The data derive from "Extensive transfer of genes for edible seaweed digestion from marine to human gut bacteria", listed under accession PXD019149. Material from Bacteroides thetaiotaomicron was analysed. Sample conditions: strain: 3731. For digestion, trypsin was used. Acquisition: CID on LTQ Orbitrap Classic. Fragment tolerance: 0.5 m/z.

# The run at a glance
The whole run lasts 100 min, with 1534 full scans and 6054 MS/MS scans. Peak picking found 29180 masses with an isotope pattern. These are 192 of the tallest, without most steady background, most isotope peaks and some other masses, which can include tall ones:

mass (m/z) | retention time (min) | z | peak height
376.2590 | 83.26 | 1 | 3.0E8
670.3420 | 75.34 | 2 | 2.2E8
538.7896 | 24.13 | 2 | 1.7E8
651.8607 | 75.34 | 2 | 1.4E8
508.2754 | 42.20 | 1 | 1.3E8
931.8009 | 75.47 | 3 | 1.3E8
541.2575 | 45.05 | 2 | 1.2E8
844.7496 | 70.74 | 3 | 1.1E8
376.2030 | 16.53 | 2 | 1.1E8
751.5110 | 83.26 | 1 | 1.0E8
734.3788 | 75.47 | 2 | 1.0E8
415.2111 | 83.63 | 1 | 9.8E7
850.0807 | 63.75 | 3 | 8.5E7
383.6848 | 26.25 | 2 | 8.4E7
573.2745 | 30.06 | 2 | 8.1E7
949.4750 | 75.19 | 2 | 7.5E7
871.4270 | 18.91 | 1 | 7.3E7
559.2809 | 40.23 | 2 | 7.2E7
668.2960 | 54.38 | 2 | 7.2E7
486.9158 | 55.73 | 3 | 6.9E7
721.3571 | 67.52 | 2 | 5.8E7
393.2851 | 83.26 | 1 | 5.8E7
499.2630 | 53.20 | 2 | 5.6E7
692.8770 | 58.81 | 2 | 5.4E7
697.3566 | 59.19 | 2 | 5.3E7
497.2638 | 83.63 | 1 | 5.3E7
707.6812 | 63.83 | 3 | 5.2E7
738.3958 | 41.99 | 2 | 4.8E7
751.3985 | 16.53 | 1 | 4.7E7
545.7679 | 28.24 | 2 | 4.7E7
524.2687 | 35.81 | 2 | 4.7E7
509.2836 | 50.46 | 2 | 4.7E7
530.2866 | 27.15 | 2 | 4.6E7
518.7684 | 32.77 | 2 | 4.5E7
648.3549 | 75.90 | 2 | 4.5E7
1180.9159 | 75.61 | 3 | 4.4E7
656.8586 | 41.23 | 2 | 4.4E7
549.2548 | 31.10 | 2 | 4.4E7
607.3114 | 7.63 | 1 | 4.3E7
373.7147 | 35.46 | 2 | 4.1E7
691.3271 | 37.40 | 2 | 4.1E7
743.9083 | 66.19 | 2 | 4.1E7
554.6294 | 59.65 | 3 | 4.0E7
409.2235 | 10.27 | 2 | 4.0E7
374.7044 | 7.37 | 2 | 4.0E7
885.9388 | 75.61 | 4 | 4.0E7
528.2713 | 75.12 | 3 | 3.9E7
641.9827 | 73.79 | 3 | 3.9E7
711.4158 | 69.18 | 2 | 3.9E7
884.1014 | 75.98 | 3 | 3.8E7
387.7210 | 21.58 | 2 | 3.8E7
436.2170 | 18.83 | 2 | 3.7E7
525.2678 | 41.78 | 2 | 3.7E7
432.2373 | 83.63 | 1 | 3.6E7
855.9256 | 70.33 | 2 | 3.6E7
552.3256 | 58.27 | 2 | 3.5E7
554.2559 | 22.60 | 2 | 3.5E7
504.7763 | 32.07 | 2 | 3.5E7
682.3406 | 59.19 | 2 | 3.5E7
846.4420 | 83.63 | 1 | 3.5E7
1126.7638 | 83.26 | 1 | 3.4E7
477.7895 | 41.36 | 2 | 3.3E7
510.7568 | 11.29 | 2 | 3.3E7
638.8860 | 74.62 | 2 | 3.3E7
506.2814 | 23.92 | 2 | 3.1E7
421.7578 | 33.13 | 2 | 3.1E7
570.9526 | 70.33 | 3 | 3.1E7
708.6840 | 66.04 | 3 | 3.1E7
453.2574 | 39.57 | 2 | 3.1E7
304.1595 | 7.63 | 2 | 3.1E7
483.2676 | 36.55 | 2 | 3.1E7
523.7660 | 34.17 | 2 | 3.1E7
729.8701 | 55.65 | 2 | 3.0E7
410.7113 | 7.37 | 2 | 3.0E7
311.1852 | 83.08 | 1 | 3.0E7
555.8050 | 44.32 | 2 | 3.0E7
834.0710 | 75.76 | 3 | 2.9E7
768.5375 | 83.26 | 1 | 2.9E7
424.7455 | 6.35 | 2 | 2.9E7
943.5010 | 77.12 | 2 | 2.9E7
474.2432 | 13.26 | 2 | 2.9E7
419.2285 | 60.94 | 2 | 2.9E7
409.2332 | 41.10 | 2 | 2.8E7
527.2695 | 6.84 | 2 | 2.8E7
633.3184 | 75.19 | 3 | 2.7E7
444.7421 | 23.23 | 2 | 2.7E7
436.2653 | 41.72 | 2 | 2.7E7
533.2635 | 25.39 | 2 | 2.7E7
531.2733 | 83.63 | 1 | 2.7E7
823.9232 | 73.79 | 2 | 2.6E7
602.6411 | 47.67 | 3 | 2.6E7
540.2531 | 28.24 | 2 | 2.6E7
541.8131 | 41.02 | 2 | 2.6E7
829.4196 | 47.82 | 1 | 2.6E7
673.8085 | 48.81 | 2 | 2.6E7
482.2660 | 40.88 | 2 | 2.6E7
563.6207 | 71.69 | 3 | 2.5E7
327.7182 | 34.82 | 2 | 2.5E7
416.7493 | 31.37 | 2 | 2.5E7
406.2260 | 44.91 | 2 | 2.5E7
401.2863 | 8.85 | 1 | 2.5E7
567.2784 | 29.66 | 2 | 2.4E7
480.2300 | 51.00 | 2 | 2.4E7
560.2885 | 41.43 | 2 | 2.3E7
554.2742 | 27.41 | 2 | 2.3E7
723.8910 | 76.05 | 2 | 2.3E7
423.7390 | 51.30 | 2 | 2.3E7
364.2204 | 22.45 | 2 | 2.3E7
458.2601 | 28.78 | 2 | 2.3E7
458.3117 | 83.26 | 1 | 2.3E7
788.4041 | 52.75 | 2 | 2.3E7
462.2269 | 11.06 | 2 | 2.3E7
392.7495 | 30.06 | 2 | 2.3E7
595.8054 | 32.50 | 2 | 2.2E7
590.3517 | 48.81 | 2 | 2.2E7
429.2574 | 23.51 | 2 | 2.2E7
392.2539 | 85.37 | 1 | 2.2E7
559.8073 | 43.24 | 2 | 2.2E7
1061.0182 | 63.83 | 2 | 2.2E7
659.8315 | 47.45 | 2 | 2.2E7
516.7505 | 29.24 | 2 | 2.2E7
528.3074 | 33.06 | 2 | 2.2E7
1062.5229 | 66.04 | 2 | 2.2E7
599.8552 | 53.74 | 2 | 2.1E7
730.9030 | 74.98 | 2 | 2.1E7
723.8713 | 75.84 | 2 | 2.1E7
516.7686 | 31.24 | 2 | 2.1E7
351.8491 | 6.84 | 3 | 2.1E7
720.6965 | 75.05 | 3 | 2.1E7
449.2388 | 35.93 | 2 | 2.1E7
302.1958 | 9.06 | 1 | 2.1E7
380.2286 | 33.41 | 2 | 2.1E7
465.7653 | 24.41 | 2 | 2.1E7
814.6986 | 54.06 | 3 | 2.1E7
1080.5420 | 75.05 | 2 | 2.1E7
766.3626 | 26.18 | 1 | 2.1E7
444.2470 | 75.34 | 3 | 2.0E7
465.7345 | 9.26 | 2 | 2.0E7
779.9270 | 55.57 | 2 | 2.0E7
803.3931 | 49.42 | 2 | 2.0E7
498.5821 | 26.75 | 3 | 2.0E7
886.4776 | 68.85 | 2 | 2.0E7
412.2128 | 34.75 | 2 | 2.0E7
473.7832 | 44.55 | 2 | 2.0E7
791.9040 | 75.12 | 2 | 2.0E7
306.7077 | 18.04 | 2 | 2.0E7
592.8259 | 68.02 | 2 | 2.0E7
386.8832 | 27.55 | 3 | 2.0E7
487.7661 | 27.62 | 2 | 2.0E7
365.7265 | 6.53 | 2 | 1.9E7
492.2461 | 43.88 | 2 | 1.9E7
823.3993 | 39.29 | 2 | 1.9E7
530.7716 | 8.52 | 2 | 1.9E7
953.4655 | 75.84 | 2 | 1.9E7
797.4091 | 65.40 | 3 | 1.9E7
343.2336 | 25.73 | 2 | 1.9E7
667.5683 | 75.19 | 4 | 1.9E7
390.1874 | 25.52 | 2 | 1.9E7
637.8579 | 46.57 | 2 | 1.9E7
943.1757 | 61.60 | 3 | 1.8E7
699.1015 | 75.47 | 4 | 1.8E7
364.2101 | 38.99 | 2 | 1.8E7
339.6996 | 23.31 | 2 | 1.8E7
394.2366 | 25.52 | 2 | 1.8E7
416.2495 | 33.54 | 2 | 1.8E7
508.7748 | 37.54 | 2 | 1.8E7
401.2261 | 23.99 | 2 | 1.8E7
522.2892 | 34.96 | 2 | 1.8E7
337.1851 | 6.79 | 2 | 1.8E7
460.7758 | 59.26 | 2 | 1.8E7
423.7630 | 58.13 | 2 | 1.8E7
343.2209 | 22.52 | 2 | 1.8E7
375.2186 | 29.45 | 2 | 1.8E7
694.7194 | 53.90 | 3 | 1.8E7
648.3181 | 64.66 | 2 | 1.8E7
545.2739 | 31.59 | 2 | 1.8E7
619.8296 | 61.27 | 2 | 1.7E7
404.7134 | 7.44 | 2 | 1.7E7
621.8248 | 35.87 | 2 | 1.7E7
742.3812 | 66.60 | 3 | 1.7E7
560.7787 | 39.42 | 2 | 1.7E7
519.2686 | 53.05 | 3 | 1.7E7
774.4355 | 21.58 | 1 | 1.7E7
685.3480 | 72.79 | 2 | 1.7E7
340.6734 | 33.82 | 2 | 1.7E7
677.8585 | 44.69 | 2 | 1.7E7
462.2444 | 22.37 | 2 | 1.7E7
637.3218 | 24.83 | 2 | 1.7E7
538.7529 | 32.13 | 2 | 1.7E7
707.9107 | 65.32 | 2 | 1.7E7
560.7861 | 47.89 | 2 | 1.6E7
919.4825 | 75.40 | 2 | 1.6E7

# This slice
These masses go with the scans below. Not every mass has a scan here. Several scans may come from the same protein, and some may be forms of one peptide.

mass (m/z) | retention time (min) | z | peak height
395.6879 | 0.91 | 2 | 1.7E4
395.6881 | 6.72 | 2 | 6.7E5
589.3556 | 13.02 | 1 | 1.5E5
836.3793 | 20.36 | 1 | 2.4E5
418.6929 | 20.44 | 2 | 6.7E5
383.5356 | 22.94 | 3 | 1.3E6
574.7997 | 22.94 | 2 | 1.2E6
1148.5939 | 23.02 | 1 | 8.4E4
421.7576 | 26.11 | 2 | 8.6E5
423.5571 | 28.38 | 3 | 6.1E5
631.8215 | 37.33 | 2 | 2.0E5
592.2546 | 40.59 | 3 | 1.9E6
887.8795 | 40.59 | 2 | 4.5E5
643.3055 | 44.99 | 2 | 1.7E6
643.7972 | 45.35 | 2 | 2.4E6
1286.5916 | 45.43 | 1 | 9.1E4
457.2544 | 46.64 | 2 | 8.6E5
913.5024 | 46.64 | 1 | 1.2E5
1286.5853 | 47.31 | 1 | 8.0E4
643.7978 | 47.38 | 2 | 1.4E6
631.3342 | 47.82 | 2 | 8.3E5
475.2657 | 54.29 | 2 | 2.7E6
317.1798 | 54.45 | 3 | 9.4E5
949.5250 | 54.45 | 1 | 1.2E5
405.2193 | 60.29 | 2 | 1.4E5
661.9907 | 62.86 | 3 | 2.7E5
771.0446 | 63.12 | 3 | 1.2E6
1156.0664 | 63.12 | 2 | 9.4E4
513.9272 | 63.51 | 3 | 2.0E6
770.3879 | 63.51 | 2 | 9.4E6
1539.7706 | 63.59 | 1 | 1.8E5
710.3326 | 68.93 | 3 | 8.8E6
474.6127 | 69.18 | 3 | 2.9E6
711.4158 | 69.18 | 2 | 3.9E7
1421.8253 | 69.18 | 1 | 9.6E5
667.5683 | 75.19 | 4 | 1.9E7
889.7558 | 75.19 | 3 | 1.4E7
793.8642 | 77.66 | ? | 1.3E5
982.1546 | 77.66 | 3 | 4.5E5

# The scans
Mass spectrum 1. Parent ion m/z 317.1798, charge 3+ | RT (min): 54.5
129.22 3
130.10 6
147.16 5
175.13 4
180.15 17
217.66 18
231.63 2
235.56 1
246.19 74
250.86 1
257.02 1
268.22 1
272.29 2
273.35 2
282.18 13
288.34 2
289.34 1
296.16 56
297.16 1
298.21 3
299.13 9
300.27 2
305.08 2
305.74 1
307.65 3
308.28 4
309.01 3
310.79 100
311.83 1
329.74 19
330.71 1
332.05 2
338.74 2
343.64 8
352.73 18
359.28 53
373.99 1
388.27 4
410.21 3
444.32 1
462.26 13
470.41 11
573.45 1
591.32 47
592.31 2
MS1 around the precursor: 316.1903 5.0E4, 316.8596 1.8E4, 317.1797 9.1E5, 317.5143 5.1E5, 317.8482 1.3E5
Rank 1: KWFELAR, 98%
Source protein: Ferritin (BatF92_03190, A0A0P0EWR5)
Marked peaks: y_1 = 175.13; y_3^2+ = 180.15; b_3^2+ = 231.63; y_2 = 246.19; b_4^2+ = 296.16; b_2-NH3 = 298.21; b_5-H2O^2+ = 343.64; b_5^2+ = 352.73; y_3 = 359.28; b_6^2+ = 388.27; b_3 = 462.26; b_4 = 591.32; b_4 13C = 592.31

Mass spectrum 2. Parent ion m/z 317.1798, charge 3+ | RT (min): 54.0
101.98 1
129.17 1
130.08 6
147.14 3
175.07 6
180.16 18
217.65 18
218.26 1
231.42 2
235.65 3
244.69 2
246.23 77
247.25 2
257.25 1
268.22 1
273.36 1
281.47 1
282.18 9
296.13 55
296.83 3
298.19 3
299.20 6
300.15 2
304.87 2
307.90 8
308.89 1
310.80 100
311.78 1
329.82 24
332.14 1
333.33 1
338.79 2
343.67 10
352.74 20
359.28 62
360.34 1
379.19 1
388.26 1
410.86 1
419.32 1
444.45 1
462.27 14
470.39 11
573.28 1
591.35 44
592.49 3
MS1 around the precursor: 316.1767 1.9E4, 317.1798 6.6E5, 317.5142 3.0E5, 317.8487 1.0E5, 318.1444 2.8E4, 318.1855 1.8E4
Same precursor as scan 1. Shared peaks include scan 1's b_3, b_4, b_4^2+, b_5^2+, y_1, y_2, y_3 and y_3^2+.
Rank 1: KWFELAR, 99%
Source protein: Ferritin (BatF92_03190, A0A0P0EWR5)
Marked peaks: y_1 = 175.07; y_3^2+ = 180.16; y_4-H2O^2+ = 235.65; y_2 = 246.23; b_4^2+ = 296.13; b_2-NH3 = 298.19; b_5-H2O^2+ = 343.67; b_5^2+ = 352.74; y_3 = 359.28; y_3 13C = 360.34; b_3 = 462.27; y_4-H2O = 470.39; b_4 = 591.35; b_4 13C = 592.49

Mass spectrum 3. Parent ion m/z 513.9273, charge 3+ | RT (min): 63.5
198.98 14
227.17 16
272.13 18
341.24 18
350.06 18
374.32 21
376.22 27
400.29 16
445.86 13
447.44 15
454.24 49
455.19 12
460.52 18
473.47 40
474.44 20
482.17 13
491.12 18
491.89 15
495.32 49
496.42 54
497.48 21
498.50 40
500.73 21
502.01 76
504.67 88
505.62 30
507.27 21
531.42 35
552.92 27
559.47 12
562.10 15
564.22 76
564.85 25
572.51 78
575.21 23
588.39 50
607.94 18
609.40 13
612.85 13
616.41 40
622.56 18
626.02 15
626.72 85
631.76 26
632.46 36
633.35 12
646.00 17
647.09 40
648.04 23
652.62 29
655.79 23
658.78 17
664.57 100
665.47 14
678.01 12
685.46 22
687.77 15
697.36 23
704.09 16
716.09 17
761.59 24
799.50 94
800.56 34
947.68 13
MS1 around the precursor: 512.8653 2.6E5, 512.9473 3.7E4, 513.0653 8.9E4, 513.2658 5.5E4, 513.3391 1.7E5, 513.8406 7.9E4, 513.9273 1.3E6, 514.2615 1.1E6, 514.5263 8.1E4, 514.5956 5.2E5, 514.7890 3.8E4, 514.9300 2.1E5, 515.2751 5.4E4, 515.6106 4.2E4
Rank 1: YDAPQGFDSVSLLK, 90%
Source protein: Ferritin (BatF92_03190, A0A0P0EWR5)
Marked peaks: b_3 = 350.06; b_9^2+ = 491.12; y_5 = 559.47; b_5 = 575.21; y_12^2+ or b_12-H2O^2+ = 631.76; b_13^2+ = 697.36; y_7 = 761.59

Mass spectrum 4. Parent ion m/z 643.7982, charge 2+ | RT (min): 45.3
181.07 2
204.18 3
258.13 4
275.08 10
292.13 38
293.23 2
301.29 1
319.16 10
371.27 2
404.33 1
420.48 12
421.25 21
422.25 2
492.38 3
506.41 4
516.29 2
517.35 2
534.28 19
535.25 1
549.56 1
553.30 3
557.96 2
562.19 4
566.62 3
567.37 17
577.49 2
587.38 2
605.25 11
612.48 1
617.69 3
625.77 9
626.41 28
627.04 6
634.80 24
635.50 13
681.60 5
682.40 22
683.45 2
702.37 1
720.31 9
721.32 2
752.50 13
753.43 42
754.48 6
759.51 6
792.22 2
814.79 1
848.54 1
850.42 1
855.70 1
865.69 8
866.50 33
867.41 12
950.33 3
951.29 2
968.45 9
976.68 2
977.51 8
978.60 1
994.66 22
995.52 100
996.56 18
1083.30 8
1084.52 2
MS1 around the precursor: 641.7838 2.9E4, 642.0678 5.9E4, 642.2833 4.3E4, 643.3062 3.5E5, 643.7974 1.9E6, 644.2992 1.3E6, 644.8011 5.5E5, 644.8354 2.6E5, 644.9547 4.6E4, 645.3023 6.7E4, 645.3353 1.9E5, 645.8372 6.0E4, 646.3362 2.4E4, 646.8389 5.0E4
Rank 1: YQEIADFTN[Deamidated]GK, 99%
Source protein: Ferritin (BatF92_03190, A0A0P0EWR5)
Marked peaks: y_2 = 204.18; b_2-NH3 = 275.08; b_2 = 292.13; y_3 = 319.16; y_4 = 420.48; b_3 = 421.25; b_3 13C = 422.25; a_4 = 506.41; b_4-NH3 = 517.35; b_4 = 534.28; b_4 13C = 535.25; y_10-H2O^2+ = 553.30; y_10^2+ = 562.19; y_5 = 567.37; b_5 = 605.25; prec-H2O^2+ = 634.80; y_6 = 682.40; y_6 13C = 683.45; b_6 = 720.31; b_6 13C = 721.32; y_7 = 753.43; y_7 13C = 754.48; y_8 = 866.50; b_8-H2O = 950.33; b_8-H2O 13C = 951.29; b_8 = 968.45; y_9-H2O = 977.51; y_9-H2O 13C = 978.60; y_9 = 995.52; y_9 13C = 996.56; b_9 = 1083.30

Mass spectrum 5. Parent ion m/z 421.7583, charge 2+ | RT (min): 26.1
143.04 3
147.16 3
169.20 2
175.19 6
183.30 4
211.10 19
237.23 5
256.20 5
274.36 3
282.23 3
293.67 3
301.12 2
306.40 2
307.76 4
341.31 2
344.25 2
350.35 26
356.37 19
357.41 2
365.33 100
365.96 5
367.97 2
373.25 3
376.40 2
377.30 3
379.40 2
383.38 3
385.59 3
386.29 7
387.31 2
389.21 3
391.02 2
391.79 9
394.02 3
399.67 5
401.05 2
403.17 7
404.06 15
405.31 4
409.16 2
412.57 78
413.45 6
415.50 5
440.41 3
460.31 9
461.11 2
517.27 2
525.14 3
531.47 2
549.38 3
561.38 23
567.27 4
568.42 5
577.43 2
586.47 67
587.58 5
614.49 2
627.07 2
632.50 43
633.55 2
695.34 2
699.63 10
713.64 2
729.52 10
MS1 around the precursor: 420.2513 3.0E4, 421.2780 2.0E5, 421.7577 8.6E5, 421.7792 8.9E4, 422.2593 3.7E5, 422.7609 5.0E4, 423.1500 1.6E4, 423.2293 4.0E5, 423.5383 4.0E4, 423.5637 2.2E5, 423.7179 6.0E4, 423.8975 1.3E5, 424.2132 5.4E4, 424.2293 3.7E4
Rank 1: LPATSVVR, 99%
Source protein: FAD-dependent oxidoreductase (PO127_23130, A0AAP3SJ80)
Marked peaks: y_1 = 175.19; b_2 = 211.10; y_2-H2O = 256.20; y_2 = 274.36; b_3 = 282.23; y_3-NH3 or y_7-H2O^2+ = 356.37; y_7^2+ = 365.33; y_3 = 373.25; b_4 = 383.38; prec-H2O^2+ = 412.57; y_4 = 460.31; y_5 = 561.38; y_6 = 632.50; y_6 13C = 633.55; y_7 = 729.52

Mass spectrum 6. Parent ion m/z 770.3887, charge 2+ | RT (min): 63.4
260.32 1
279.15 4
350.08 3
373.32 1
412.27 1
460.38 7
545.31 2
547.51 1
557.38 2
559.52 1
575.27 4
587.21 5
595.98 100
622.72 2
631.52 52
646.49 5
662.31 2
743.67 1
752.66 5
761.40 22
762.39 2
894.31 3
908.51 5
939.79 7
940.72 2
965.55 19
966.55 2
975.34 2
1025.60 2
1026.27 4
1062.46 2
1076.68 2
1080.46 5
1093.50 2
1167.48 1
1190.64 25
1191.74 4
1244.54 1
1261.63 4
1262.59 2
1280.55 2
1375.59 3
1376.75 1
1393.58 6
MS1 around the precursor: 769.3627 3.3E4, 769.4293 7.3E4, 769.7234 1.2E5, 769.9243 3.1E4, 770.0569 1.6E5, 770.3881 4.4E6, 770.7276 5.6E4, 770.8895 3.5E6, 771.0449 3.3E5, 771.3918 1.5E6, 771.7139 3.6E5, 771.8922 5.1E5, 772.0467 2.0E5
Rank 1: YDAPQGFDSVSLLK, 99%
Source protein: Ferritin (BatF92_03190, A0A0P0EWR5)
Marked peaks: b_2 = 279.15; b_3 = 350.08; y_3 = 373.32; y_4 = 460.38; b_5 = 575.27; y_11^2+ = 595.98; y_12^2+ = 631.52; y_6 = 646.49; b_8 = 894.31; y_8 = 908.51; y_9 = 965.55; y_9 13C = 966.55; b_10-H2O = 1062.46; b_10 = 1080.46; y_10 = 1093.50; b_11 = 1167.48; y_11 = 1190.64; y_11 13C = 1191.74; y_12 = 1261.63; b_12 = 1280.55; b_13-H2O = 1375.59; b_13 = 1393.58

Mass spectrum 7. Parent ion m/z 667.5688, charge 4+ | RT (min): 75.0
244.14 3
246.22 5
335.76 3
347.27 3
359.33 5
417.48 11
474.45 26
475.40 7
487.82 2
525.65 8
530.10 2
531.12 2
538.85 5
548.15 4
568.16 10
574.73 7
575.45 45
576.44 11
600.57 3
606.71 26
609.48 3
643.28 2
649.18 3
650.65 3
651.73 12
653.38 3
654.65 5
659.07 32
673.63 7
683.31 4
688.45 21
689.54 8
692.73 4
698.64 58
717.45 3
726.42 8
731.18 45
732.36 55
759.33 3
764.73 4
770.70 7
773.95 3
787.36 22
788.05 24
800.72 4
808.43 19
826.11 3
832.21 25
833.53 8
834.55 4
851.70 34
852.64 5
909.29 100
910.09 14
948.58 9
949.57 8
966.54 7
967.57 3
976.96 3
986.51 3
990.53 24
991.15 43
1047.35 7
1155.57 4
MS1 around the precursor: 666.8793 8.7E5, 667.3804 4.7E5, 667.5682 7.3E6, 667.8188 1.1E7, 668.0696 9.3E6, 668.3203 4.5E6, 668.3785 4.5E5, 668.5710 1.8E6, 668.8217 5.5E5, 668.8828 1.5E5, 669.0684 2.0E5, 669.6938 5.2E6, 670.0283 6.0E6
Rank 1: HILAEEEEHEQDLQDYLTDIAR, 99%
Source protein: Ferritin (BatF92_03190, A0A0P0EWR5)
Marked peaks: y_2 = 246.22; y_3 = 359.33; b_4-H2O = 417.48; y_4 = 474.45; y_4 13C = 475.40; b_13^3+ = 525.65; b_14^3+ = 568.16; y_5 = 575.45; y_5 13C = 576.44; b_15^3+ = 606.71; y_16^3+ = 659.07; b_11^2+ = 673.63; y_6 = 688.45; y_6 13C = 689.54; b_17^3+ = 698.64; b_12^2+ = 731.18; b_18^3+ = 732.36; b_13^2+ = 787.36; b_20^3+ = 808.43; b_21^3+ = 832.21; y_7-H2O = 833.53; y_7 or b_14^2+ = 851.70; b_15^2+ = 909.29; y_8-H2O = 948.58; y_8 = 966.54; y_8 13C = 967.57; b_16^2+ = 990.53; b_17^2+ = 1047.35

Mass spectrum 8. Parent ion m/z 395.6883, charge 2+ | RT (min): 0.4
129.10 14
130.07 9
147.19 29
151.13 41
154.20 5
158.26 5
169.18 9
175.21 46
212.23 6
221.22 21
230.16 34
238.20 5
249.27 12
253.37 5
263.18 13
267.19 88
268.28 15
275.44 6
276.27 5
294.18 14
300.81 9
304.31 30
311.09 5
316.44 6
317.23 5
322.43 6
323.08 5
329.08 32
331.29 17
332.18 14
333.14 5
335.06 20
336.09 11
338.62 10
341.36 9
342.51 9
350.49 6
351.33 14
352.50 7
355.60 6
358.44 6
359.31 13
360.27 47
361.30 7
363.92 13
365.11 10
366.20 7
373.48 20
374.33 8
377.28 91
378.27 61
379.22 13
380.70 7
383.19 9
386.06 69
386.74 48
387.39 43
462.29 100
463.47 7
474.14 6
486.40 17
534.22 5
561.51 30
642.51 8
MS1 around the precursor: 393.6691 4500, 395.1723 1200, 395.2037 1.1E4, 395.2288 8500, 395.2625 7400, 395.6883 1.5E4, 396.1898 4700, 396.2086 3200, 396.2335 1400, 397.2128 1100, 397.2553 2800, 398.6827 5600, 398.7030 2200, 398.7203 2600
Rank 1: DNVASER, 95%
Source protein: Ferritin (BatF92_03190, A0A0P0EWR5)
Marked peaks: y_1-NH3 = 158.26; y_1 = 175.21; b_2-H2O = 212.23; b_2 = 230.16; y_2 = 304.31; b_3 = 329.08; b_4-NH3 = 383.19; prec-H2O^2+ = 386.74; y_4 = 462.29; y_4 13C = 463.47; y_5 = 561.51

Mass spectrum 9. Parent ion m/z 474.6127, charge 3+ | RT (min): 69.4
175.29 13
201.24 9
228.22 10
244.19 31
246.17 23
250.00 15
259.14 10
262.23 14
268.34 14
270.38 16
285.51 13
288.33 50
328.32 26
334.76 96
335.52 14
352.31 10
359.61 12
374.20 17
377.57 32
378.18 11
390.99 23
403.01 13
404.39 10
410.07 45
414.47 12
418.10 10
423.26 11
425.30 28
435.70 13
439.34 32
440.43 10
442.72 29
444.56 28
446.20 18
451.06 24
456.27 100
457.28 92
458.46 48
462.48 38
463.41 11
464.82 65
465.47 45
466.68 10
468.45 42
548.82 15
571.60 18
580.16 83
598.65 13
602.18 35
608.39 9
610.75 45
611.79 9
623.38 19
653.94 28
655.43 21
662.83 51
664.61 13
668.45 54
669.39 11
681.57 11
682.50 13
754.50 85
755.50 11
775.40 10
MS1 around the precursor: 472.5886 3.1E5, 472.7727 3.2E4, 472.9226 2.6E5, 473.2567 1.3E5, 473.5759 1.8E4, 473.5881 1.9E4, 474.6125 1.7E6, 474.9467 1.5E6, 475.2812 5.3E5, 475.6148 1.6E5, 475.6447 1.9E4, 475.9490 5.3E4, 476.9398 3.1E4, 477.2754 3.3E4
Rank 1: IIELEGVPVLDPK, 95%
Source protein: Ferritin (BatF92_03190, A0A0P0EWR5)
Marked peaks: y_2 = 244.19; b_6^2+ or a_3 = 328.32; y_6^2+ = 334.76; b_7^2+ = 377.57; y_11^2+ = 598.65; b_6 = 655.43; y_6 = 668.45; y_6 13C = 669.39; b_7 = 754.50; b_7 13C = 755.50

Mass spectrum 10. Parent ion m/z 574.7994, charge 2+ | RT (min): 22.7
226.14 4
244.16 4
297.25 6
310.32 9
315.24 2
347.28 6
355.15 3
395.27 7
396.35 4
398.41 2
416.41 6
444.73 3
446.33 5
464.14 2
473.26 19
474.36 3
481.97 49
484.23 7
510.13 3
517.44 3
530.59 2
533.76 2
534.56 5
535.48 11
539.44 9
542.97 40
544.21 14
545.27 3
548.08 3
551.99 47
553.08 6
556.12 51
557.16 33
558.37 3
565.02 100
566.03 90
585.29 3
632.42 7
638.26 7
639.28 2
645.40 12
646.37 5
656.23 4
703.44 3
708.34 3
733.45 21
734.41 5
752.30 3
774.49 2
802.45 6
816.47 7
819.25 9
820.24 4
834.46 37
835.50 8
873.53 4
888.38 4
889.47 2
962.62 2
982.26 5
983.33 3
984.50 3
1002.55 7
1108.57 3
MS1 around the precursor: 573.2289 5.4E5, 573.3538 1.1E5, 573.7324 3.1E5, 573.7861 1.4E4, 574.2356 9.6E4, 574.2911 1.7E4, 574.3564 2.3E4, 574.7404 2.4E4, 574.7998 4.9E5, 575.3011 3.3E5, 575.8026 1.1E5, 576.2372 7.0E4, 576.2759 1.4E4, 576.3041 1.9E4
Rank 1: ADKTTWVAEK, 99%
Source protein: Flavodoxin (isiB, A0A0P0FRF3)
Marked peaks: b_3-H2O = 297.25; b_3 = 315.24; y_3 = 347.28; b_4 = 416.41; y_4 = 446.33; y_8-H2O^2+ or y_8-NH3^2+ = 473.26; y_8^2+ = 481.97; b_5 = 517.44; y_9^2+ = 539.44; y_5 = 632.42; b_6 = 703.44; y_6 = 733.45; y_6 13C = 734.41; a_7 = 774.49; b_7 = 802.45; y_7-H2O = 816.47; y_7 = 834.46; y_7 13C = 835.50; b_8 = 873.53; y_8 = 962.62; b_9 = 1002.55

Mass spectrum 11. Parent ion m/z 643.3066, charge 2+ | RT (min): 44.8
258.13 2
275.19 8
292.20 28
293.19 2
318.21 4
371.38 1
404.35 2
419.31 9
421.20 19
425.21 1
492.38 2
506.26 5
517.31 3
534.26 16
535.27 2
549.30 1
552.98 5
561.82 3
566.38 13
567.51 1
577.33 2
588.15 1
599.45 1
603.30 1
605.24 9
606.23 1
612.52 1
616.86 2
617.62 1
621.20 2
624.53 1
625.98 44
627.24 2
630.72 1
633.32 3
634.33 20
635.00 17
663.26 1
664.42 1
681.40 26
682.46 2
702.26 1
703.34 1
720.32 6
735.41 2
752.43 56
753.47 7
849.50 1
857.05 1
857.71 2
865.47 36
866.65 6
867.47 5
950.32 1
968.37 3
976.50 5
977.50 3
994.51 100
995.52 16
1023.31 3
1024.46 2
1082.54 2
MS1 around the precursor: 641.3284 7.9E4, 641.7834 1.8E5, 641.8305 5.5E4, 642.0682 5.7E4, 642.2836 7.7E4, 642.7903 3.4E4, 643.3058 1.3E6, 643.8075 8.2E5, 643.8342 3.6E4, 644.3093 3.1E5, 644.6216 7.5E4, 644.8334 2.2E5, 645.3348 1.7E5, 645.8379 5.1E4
Relative to scan 4, the neutral mass is about 0.98 Da lighter. Shared peaks include scan 4's b_2, b_3, b_4, b_5, b_6, b_8 and y_10^2+.
Rank 1: YQEIADFTNGK, 99%
Source protein: Ferritin (BatF92_03190, A0A0P0EWR5)
Marked peaks: b_2-NH3 = 275.19; b_2 = 292.20; y_3 = 318.21; y_4 = 419.31; b_3 = 421.20; a_4 = 506.26; b_4-NH3 = 517.31; b_4 = 534.26; b_4 13C = 535.27; y_10-H2O^2+ = 552.98; y_10^2+ = 561.82; y_5 = 566.38; y_5 13C = 567.51; a_5 = 577.33; b_5 = 605.24; b_5 13C = 606.23; prec-H2O^2+ = 634.33; y_6 = 681.40; y_6 13C = 682.46; b_6 = 720.32; y_7 = 752.43; y_7 13C = 753.47; y_8 = 865.47; y_8 13C = 866.65; b_8 = 968.37; y_9-H2O = 976.50; y_9 = 994.51; y_9 13C = 995.52; b_9 = 1082.54

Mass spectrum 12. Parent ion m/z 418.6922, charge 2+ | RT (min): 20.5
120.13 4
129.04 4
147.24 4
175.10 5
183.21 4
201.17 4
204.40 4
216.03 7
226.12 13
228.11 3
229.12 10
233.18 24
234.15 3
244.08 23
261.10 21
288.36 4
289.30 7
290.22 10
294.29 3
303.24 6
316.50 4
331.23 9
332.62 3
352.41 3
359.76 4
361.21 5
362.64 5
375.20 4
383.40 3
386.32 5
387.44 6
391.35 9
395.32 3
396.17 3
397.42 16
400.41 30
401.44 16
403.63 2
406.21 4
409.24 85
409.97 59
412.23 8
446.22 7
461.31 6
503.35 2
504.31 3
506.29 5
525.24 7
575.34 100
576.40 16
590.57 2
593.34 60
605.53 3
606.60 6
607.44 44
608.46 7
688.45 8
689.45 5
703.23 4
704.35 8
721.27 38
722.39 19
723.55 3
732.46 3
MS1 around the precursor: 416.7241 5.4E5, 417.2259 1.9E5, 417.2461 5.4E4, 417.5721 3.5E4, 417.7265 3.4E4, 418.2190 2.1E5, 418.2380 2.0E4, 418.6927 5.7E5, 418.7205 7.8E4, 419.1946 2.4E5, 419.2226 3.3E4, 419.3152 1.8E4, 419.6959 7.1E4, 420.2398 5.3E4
Rank 1: NEFDSKP, 99%
Source protein: Flavodoxin (isiB, A0A0P0FRF3)
Marked peaks: imm(F) = 120.13; a_2 = 216.03; b_2-H2O = 226.12; b_2 = 244.08; y_3 = 331.23; b_3 = 391.35; prec-H2O^2+ = 409.24; y_4 = 446.22; b_4 = 506.29; y_5 = 593.34; b_6 = 721.27; y_6 = 722.39; y_6 13C = 723.55

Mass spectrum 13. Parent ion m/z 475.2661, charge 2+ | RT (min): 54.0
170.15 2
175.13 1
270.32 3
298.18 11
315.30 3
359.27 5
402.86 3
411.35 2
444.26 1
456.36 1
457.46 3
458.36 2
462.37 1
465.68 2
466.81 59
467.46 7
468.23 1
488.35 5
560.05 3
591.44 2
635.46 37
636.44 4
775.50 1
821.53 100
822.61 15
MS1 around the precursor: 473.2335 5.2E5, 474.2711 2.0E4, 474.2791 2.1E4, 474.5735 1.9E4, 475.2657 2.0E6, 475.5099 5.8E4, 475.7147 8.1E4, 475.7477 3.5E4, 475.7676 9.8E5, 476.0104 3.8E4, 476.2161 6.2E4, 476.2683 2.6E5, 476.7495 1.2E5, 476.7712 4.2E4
The same neutral mass as scan 1, at another charge and at about the same time. The peaks in common include that scan's b_3, b_4 and y_3.
Rank 1: KWFELAR, 99%
Source protein: Ferritin (BatF92_03190, A0A0P0EWR5)
Marked peaks: b_2-NH3 = 298.18; b_2 = 315.30; y_3 = 359.27; y_6^2+ = 411.35; b_3 = 462.37; y_4 = 488.35; b_4 = 591.44; y_5 = 635.46; y_5 13C = 636.44; b_6 = 775.50; y_6 = 821.53; y_6 13C = 822.61

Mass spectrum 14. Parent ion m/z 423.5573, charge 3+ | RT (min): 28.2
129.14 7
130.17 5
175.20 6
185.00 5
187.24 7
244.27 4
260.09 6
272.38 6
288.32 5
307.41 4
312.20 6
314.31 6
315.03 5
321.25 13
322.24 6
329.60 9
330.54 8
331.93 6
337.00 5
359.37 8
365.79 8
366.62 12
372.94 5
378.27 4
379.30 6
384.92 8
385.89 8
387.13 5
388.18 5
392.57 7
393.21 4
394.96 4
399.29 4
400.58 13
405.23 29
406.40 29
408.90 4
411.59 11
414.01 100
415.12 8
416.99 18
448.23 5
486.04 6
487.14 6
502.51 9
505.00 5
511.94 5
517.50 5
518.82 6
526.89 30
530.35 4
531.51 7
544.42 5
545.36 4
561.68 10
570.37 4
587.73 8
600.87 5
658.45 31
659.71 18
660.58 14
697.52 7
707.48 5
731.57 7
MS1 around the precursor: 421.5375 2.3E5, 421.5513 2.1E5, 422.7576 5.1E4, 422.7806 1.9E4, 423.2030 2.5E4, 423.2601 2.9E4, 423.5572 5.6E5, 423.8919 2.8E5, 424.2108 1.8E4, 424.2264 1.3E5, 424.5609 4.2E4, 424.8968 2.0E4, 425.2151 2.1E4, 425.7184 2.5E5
Rank 1: EKFM[Oxidation]RTEAIK, 45% / something else, 55%
Source protein: Tetratricopeptide repeat protein (GAN91_30930, A0A6I0S2X9), if the peptide is right
Marked peaks: b_3 or b_6^2+ = 405.23

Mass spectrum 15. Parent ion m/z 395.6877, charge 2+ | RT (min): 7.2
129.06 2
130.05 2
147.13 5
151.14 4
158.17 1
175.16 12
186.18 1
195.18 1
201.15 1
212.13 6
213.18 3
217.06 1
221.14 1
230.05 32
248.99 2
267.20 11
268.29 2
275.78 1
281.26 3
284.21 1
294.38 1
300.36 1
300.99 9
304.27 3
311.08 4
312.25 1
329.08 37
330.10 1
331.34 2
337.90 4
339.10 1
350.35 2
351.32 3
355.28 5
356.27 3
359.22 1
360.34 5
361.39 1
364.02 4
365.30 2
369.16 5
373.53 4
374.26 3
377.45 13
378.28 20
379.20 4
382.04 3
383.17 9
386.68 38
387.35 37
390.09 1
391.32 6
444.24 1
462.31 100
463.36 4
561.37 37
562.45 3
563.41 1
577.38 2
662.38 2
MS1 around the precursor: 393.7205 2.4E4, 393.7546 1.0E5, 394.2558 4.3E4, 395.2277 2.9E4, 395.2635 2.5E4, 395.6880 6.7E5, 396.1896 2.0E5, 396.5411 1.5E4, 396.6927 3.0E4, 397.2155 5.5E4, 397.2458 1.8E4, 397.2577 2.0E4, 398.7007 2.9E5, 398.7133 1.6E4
The same precursor as scan 8, but 7 min later. Shared peaks include scan 8's b_2, b_3, y_1, y_2, y_4 and y_5.
Rank 1: DNVASER, 99%
Source protein: Ferritin (BatF92_03190, A0A0P0EWR5)
Marked peaks: y_1 = 175.16; b_2-H2O = 212.13; b_2 = 230.05; y_5^2+ = 281.26; a_3 = 300.99; y_2 = 304.27; b_3-H2O = 311.08; b_3 = 329.08; y_3-NH3 = 374.26; b_4-NH3 = 383.17; prec-H2O^2+ = 386.68; y_3 = 391.32; y_4 = 462.31; y_4 13C = 463.36; y_5 = 561.37; y_5 13C = 562.45

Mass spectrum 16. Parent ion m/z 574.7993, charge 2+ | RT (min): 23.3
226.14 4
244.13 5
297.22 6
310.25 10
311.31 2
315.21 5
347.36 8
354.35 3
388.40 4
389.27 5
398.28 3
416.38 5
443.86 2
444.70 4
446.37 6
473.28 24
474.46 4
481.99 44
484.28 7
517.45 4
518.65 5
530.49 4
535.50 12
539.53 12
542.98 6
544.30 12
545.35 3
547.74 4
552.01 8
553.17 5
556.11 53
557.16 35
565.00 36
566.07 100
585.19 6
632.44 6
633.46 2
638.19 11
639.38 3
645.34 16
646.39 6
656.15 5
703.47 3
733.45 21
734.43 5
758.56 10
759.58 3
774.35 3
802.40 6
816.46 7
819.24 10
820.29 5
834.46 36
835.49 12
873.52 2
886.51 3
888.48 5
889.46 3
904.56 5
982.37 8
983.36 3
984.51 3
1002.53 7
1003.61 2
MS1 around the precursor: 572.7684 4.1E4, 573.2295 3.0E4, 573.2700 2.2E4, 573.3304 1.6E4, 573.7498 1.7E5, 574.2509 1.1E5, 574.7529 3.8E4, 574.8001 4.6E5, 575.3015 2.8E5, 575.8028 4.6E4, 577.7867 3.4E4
Same precursor as scan 10. Shared peaks include that scan's b_9, y_3, y_4, y_5, y_6, y_7, y_8^2+ and y_9^2+.
Rank 1: ADKTTWVAEK, 99%
Source protein: Flavodoxin (isiB, A0A0P0FRF3)
Marked peaks: b_3-H2O = 297.22; b_3 = 315.21; y_3 = 347.36; b_4-H2O = 398.28; b_4 = 416.38; y_4 = 446.37; y_8^2+ = 481.99; y_9^2+ = 539.53; prec-H2O^2+ = 566.07; y_5 = 632.44; y_5 13C = 633.46; b_6 = 703.47; y_6 = 733.45; y_6 13C = 734.43; b_7 = 802.40; y_7-H2O = 816.46; y_7 = 834.46; y_7 13C = 835.49; b_8 = 873.52; b_9 = 1002.53; b_9 13C = 1003.61

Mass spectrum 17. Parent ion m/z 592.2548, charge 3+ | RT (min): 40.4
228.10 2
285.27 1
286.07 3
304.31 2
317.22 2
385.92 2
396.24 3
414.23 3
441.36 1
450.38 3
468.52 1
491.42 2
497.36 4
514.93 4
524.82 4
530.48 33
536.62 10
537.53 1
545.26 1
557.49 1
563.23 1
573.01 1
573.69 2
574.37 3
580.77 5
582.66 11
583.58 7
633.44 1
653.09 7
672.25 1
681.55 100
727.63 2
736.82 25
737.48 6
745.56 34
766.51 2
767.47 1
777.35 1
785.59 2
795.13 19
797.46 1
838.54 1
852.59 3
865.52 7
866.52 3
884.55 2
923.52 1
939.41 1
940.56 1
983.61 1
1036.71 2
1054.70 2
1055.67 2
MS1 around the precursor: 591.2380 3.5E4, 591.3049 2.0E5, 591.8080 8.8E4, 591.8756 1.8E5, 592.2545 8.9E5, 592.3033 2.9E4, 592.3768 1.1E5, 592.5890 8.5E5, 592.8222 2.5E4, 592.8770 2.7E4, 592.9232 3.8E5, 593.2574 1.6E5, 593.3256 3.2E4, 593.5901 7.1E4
Rank 1: ADVQGEFEEHAEEER, 99%
Source protein: Ferritin (BatF92_03190, A0A0P0EWR5)
Marked peaks: y_2 = 304.31; b_4-H2O = 396.24; b_4 = 414.23; y_7^2+ = 450.38; y_12^3+ = 497.36; y_8^2+ = 514.93; y_13^3+ = 530.48; y_10^2+ = 653.09; y_11^2+ = 681.55; y_12^2+ = 745.56; y_13^2+ = 795.13; y_14^2+ = 852.59

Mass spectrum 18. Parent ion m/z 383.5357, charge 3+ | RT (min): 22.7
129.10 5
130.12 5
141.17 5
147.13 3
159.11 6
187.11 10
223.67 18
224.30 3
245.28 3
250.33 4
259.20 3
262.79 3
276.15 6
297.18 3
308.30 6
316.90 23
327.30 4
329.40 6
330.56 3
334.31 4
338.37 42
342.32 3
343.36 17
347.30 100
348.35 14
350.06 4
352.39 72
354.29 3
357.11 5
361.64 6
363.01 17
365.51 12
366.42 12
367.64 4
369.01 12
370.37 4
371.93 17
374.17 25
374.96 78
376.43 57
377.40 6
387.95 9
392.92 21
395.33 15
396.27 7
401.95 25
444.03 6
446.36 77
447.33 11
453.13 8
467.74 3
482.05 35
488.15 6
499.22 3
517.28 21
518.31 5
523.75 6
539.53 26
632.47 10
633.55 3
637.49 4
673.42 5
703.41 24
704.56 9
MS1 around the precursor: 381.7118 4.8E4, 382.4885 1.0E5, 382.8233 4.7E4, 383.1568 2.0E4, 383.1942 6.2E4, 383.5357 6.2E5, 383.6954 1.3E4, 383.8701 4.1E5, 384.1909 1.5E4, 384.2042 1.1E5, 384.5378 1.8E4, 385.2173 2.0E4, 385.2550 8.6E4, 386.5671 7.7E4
Same neutral mass as scan 10, at another charge and at about the same time. The peaks in common include that scan's b_5, b_6, y_3, y_4, y_5, y_8^2+ and y_9^2+.
Rank 1: ADKTTWVAEK, 99%
Source protein: Flavodoxin (isiB, A0A0P0FRF3)
Marked peaks: y_1 = 147.13; b_2 = 187.11; y_4^2+ = 223.67; y_2 = 276.15; y_5^2+ = 316.90; b_6-H2O^2+ = 343.36; y_3 = 347.30; b_6^2+ = 352.39; b_7-H2O^2+ = 392.92; b_7^2+ = 401.95; y_4 = 446.36; y_4 13C = 447.33; y_8^2+ = 482.05; b_5 = 517.28; b_5 13C = 518.31; y_9^2+ = 539.53; y_5 = 632.47; y_5 13C = 633.55; b_6 = 703.41; b_6 13C = 704.56

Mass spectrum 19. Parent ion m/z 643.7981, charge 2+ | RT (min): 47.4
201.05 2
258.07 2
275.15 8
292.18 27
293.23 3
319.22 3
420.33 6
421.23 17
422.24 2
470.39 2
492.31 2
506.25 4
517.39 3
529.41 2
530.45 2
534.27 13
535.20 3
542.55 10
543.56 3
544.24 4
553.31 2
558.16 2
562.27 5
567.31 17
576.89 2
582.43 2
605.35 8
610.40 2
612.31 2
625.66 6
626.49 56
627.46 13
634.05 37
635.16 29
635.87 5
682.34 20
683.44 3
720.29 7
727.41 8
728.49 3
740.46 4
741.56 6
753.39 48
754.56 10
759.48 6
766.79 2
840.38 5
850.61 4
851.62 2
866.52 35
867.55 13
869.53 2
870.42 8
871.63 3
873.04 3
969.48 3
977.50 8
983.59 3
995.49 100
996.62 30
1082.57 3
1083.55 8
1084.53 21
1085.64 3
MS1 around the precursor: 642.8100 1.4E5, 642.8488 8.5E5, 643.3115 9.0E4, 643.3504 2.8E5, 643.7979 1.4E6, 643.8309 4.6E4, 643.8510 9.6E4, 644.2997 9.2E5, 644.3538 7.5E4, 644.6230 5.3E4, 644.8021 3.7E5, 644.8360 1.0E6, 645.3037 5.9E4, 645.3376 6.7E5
Same precursor as scan 4, but 2 min later. The peaks in common include that scan's y_3, y_4, y_5, y_6, y_7, y_8, y_9 and y_10^2+.
Rank 1: YQEIADFTN[Deamidated]GK, 95%
Source protein: Ferritin (BatF92_03190, A0A0P0EWR5)
Marked peaks: b_2-NH3 = 275.15; b_2 = 292.18; y_3 = 319.22; y_4 = 420.33; b_3 = 421.23; b_3 13C = 422.24; a_4 = 506.25; b_4-NH3 = 517.39; b_4 = 534.27; b_4 13C = 535.20; y_10^2+ = 562.27; y_5 = 567.31; b_5 = 605.35; y_6 = 682.34; y_6 13C = 683.44; b_6 = 720.29; y_7 = 753.39; y_7 13C = 754.56; y_8 = 866.52; y_8 13C = 867.55; y_9-H2O = 977.50; y_9 = 995.49; y_9 13C = 996.62; b_9 = 1083.55

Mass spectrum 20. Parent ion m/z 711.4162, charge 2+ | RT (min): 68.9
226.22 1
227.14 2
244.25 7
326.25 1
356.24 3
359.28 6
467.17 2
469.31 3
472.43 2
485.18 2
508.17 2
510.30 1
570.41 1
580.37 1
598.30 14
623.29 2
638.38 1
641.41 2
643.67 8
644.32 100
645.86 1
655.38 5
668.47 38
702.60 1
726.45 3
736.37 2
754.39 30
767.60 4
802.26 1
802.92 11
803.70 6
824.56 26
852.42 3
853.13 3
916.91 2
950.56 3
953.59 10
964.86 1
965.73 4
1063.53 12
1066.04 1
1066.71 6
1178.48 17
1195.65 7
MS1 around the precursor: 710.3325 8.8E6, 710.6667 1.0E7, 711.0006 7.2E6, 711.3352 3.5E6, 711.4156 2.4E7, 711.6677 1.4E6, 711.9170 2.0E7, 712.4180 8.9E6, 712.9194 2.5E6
Same neutral mass as scan 9, at another charge and at about the same time. Recurring here: that scan's b_6, b_7, y_2 and y_6.
Rank 1: IIELEGVPVLDPK, 99%
Source protein: Ferritin (BatF92_03190, A0A0P0EWR5)
Marked peaks: y_2 = 244.25; b_3 = 356.24; y_3 = 359.28; b_4 = 469.31; y_4 = 472.43; b_5-H2O = 580.37; b_5 = 598.30; b_6 = 655.38; y_6 = 668.47; a_7 = 726.45; b_7-H2O = 736.37; b_7 = 754.39; y_7 = 767.60; y_8 = 824.56; b_9 = 950.56; y_9 = 953.59; b_10 = 1063.53; y_10 = 1066.71; b_11 or y_11-NH3 = 1178.48; y_11 = 1195.65

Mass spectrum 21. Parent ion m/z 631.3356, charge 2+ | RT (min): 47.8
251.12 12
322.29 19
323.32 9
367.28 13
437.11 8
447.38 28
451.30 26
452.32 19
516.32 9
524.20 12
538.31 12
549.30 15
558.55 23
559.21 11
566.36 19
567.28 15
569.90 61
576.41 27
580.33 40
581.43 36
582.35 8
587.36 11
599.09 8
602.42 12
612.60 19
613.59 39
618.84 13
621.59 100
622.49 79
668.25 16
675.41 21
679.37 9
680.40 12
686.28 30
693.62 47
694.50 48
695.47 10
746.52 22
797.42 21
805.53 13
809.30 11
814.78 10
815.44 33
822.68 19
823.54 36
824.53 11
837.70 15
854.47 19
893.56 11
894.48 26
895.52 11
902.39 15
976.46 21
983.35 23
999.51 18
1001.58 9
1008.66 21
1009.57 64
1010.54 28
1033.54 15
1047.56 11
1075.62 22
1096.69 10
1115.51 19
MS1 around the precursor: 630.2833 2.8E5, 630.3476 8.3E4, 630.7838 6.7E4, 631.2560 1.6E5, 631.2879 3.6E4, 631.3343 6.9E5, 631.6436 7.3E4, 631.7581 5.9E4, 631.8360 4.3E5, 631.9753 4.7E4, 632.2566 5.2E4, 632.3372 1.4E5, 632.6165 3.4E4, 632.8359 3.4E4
Rank 1: SVVTEAVESVNK, 99%
Source protein: Methylglyoxal synthase (mgsA, A0A0P0F6Y3)
Marked peaks: y_4 = 447.38; b_5 = 516.32; y_10^2+ = 538.31; y_5 = 576.41; b_6 = 587.36; y_6 = 675.41; b_7 = 686.28; y_7 = 746.52; b_8-H2O = 797.42; b_8 = 815.44; b_9 = 902.39; y_9 = 976.46; b_10 = 1001.58; y_10 = 1075.62; b_11 = 1115.51

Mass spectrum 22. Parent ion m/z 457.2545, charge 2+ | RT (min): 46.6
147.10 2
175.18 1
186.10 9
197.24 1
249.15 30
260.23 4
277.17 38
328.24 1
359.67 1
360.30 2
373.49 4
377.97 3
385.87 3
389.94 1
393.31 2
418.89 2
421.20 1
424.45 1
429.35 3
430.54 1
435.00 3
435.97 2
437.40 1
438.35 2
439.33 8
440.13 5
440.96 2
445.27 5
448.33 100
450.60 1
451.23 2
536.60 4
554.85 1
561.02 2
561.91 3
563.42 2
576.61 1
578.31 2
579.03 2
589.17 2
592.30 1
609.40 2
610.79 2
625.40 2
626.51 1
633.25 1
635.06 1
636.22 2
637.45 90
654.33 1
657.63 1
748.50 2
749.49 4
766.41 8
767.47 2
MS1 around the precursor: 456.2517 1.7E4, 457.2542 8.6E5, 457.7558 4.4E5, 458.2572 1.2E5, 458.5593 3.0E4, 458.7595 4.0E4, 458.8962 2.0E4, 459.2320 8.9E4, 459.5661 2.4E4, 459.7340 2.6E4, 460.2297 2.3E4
Rank 1: FETYIIK, 99%
Source protein: Aspartate 1-decarboxylase (panD, Q89ZR7)
Marked peaks: a_2 = 249.15; y_2 = 260.23; b_2 = 277.17; y_3 = 373.49; prec-H2O^2+ = 448.33; y_5 = 637.45; y_6 = 766.41

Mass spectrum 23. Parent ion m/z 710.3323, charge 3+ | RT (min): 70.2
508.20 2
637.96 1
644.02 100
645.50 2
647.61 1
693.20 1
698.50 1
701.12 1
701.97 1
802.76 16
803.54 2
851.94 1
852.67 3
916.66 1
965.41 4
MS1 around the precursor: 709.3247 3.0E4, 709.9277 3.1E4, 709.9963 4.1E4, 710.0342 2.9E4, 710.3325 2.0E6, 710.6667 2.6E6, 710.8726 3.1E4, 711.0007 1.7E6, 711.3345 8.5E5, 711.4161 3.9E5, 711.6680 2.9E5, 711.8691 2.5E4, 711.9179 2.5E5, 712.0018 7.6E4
Rank 1: no reliable match

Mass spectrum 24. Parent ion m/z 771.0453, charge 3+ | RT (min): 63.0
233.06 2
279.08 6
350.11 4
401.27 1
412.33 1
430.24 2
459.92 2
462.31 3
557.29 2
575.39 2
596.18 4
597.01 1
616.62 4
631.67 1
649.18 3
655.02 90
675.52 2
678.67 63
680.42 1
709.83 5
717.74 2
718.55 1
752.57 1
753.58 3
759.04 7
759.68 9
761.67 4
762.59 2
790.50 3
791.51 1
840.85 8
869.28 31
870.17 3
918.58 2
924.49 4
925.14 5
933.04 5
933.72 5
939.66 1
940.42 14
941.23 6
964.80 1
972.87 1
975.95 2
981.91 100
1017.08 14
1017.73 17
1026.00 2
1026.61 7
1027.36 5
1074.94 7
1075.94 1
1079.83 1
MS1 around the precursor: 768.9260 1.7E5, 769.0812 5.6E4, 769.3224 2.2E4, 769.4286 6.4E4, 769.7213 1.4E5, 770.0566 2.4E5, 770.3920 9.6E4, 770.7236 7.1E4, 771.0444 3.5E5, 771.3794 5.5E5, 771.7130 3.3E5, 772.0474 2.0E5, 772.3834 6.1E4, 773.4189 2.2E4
Relative to scan 6, this peptide measures about 771.35 Da heavier. Shared peaks include that scan's b_2 and b_3. Shifted by that mass, divided by the ion's charge: that scan's y_11^2+ to 981.91 (y_18^2+ here), y_12^2+ to 1017.08 (y_19^2+ here).
Rank 1: YDAPQGFDSVSLLKDNVASER, 99%
Source protein: Ferritin (BatF92_03190, A0A0P0EWR5)
Marked peaks: b_2 = 279.08; b_3 = 350.11; y_4 = 462.31; y_18^3+ = 655.02; y_19^3+ = 678.67; b_14^2+ = 761.67; y_7 = 790.50; y_7 13C = 791.51; y_15^2+ = 840.85; y_16^2+ = 869.28; y_17^2+ = 933.04; y_18^2+ = 981.91; y_19^2+ = 1017.08

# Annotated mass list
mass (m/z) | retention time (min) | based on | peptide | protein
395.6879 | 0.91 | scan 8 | DNVASER | Ferritin (A0A0P0EWR5)
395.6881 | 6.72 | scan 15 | DNVASER | Ferritin (A0A0P0EWR5)
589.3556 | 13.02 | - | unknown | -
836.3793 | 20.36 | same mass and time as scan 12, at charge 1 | NEFDSKP | isiB
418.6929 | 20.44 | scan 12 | NEFDSKP | isiB
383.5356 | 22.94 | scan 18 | ADKTTWVAEK | isiB
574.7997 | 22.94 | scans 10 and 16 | ADKTTWVAEK | isiB
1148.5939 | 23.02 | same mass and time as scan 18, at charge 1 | ADKTTWVAEK | isiB
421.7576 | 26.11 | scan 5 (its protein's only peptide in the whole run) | LPATSVVR | FAD-dependent oxidoreductase (A0AAP3SJ80) (rests on one peptide)
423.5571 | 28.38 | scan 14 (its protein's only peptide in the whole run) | EKFM[Oxidation]RTEAIK (only a guess) | Tetratricopeptide repeat protein (A0A6I0S2X9), if the peptide is right (rests on one peptide)
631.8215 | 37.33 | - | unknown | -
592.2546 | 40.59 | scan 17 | ADVQGEFEEHAEEER | Ferritin (A0A0P0EWR5)
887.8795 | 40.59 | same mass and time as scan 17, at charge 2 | ADVQGEFEEHAEEER | Ferritin (A0A0P0EWR5)
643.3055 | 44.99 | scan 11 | YQEIADFTNGK | Ferritin (A0A0P0EWR5)
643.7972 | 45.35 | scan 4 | YQEIADFTN[Deamidated]GK | Ferritin (A0A0P0EWR5)
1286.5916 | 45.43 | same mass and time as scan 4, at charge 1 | YQEIADFTN[Deamidated]GK | Ferritin (A0A0P0EWR5)
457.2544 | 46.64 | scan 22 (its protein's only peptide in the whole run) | FETYIIK | panD (rests on one peptide)
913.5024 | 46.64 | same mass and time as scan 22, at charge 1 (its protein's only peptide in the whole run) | FETYIIK | panD (rests on one peptide)
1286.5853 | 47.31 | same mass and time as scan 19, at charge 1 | YQEIADFTN[Deamidated]GK | Ferritin (A0A0P0EWR5)
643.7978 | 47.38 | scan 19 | YQEIADFTN[Deamidated]GK | Ferritin (A0A0P0EWR5)
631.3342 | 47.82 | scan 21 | SVVTEAVESVNK | mgsA
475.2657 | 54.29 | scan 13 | KWFELAR | Ferritin (A0A0P0EWR5)
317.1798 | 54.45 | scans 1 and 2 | KWFELAR | Ferritin (A0A0P0EWR5)
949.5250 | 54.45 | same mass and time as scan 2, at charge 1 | KWFELAR | Ferritin (A0A0P0EWR5)
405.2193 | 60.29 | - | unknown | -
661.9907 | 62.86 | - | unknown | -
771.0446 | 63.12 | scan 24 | YDAPQGFDSVSLLKDNVASER | Ferritin (A0A0P0EWR5)
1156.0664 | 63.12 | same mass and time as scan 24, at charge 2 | YDAPQGFDSVSLLKDNVASER | Ferritin (A0A0P0EWR5)
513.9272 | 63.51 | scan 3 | YDAPQGFDSVSLLK | Ferritin (A0A0P0EWR5)
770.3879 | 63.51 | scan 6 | YDAPQGFDSVSLLK | Ferritin (A0A0P0EWR5)
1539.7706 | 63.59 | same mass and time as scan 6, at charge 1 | YDAPQGFDSVSLLK | Ferritin (A0A0P0EWR5)
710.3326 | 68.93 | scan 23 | unknown | -
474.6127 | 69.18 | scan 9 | IIELEGVPVLDPK | Ferritin (A0A0P0EWR5)
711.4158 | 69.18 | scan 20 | IIELEGVPVLDPK | Ferritin (A0A0P0EWR5)
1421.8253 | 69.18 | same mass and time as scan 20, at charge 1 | IIELEGVPVLDPK | Ferritin (A0A0P0EWR5)
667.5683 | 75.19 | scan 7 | HILAEEEEHEQDLQDYLTDIAR | Ferritin (A0A0P0EWR5)
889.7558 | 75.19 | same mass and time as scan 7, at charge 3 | HILAEEEEHEQDLQDYLTDIAR | Ferritin (A0A0P0EWR5)
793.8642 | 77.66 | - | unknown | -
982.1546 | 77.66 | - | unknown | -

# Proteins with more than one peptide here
- Scans 1, 2, 3, 4, 6, 7, 8, 9, 11, 13, 15, 17, 19, 20 and 24: 8 peptides of Ferritin (BatF92_03190, A0A0P0EWR5). These scans cover residues 49-63, 73-92, 95-115, 121-131 and 141-162 of its 170 residues.
- Scans 10, 12, 16 and 18: 2 peptides of Flavodoxin (isiB, A0A0P0FRF3). These scans cover residues 12-21 and 165-171 of its 171 residues.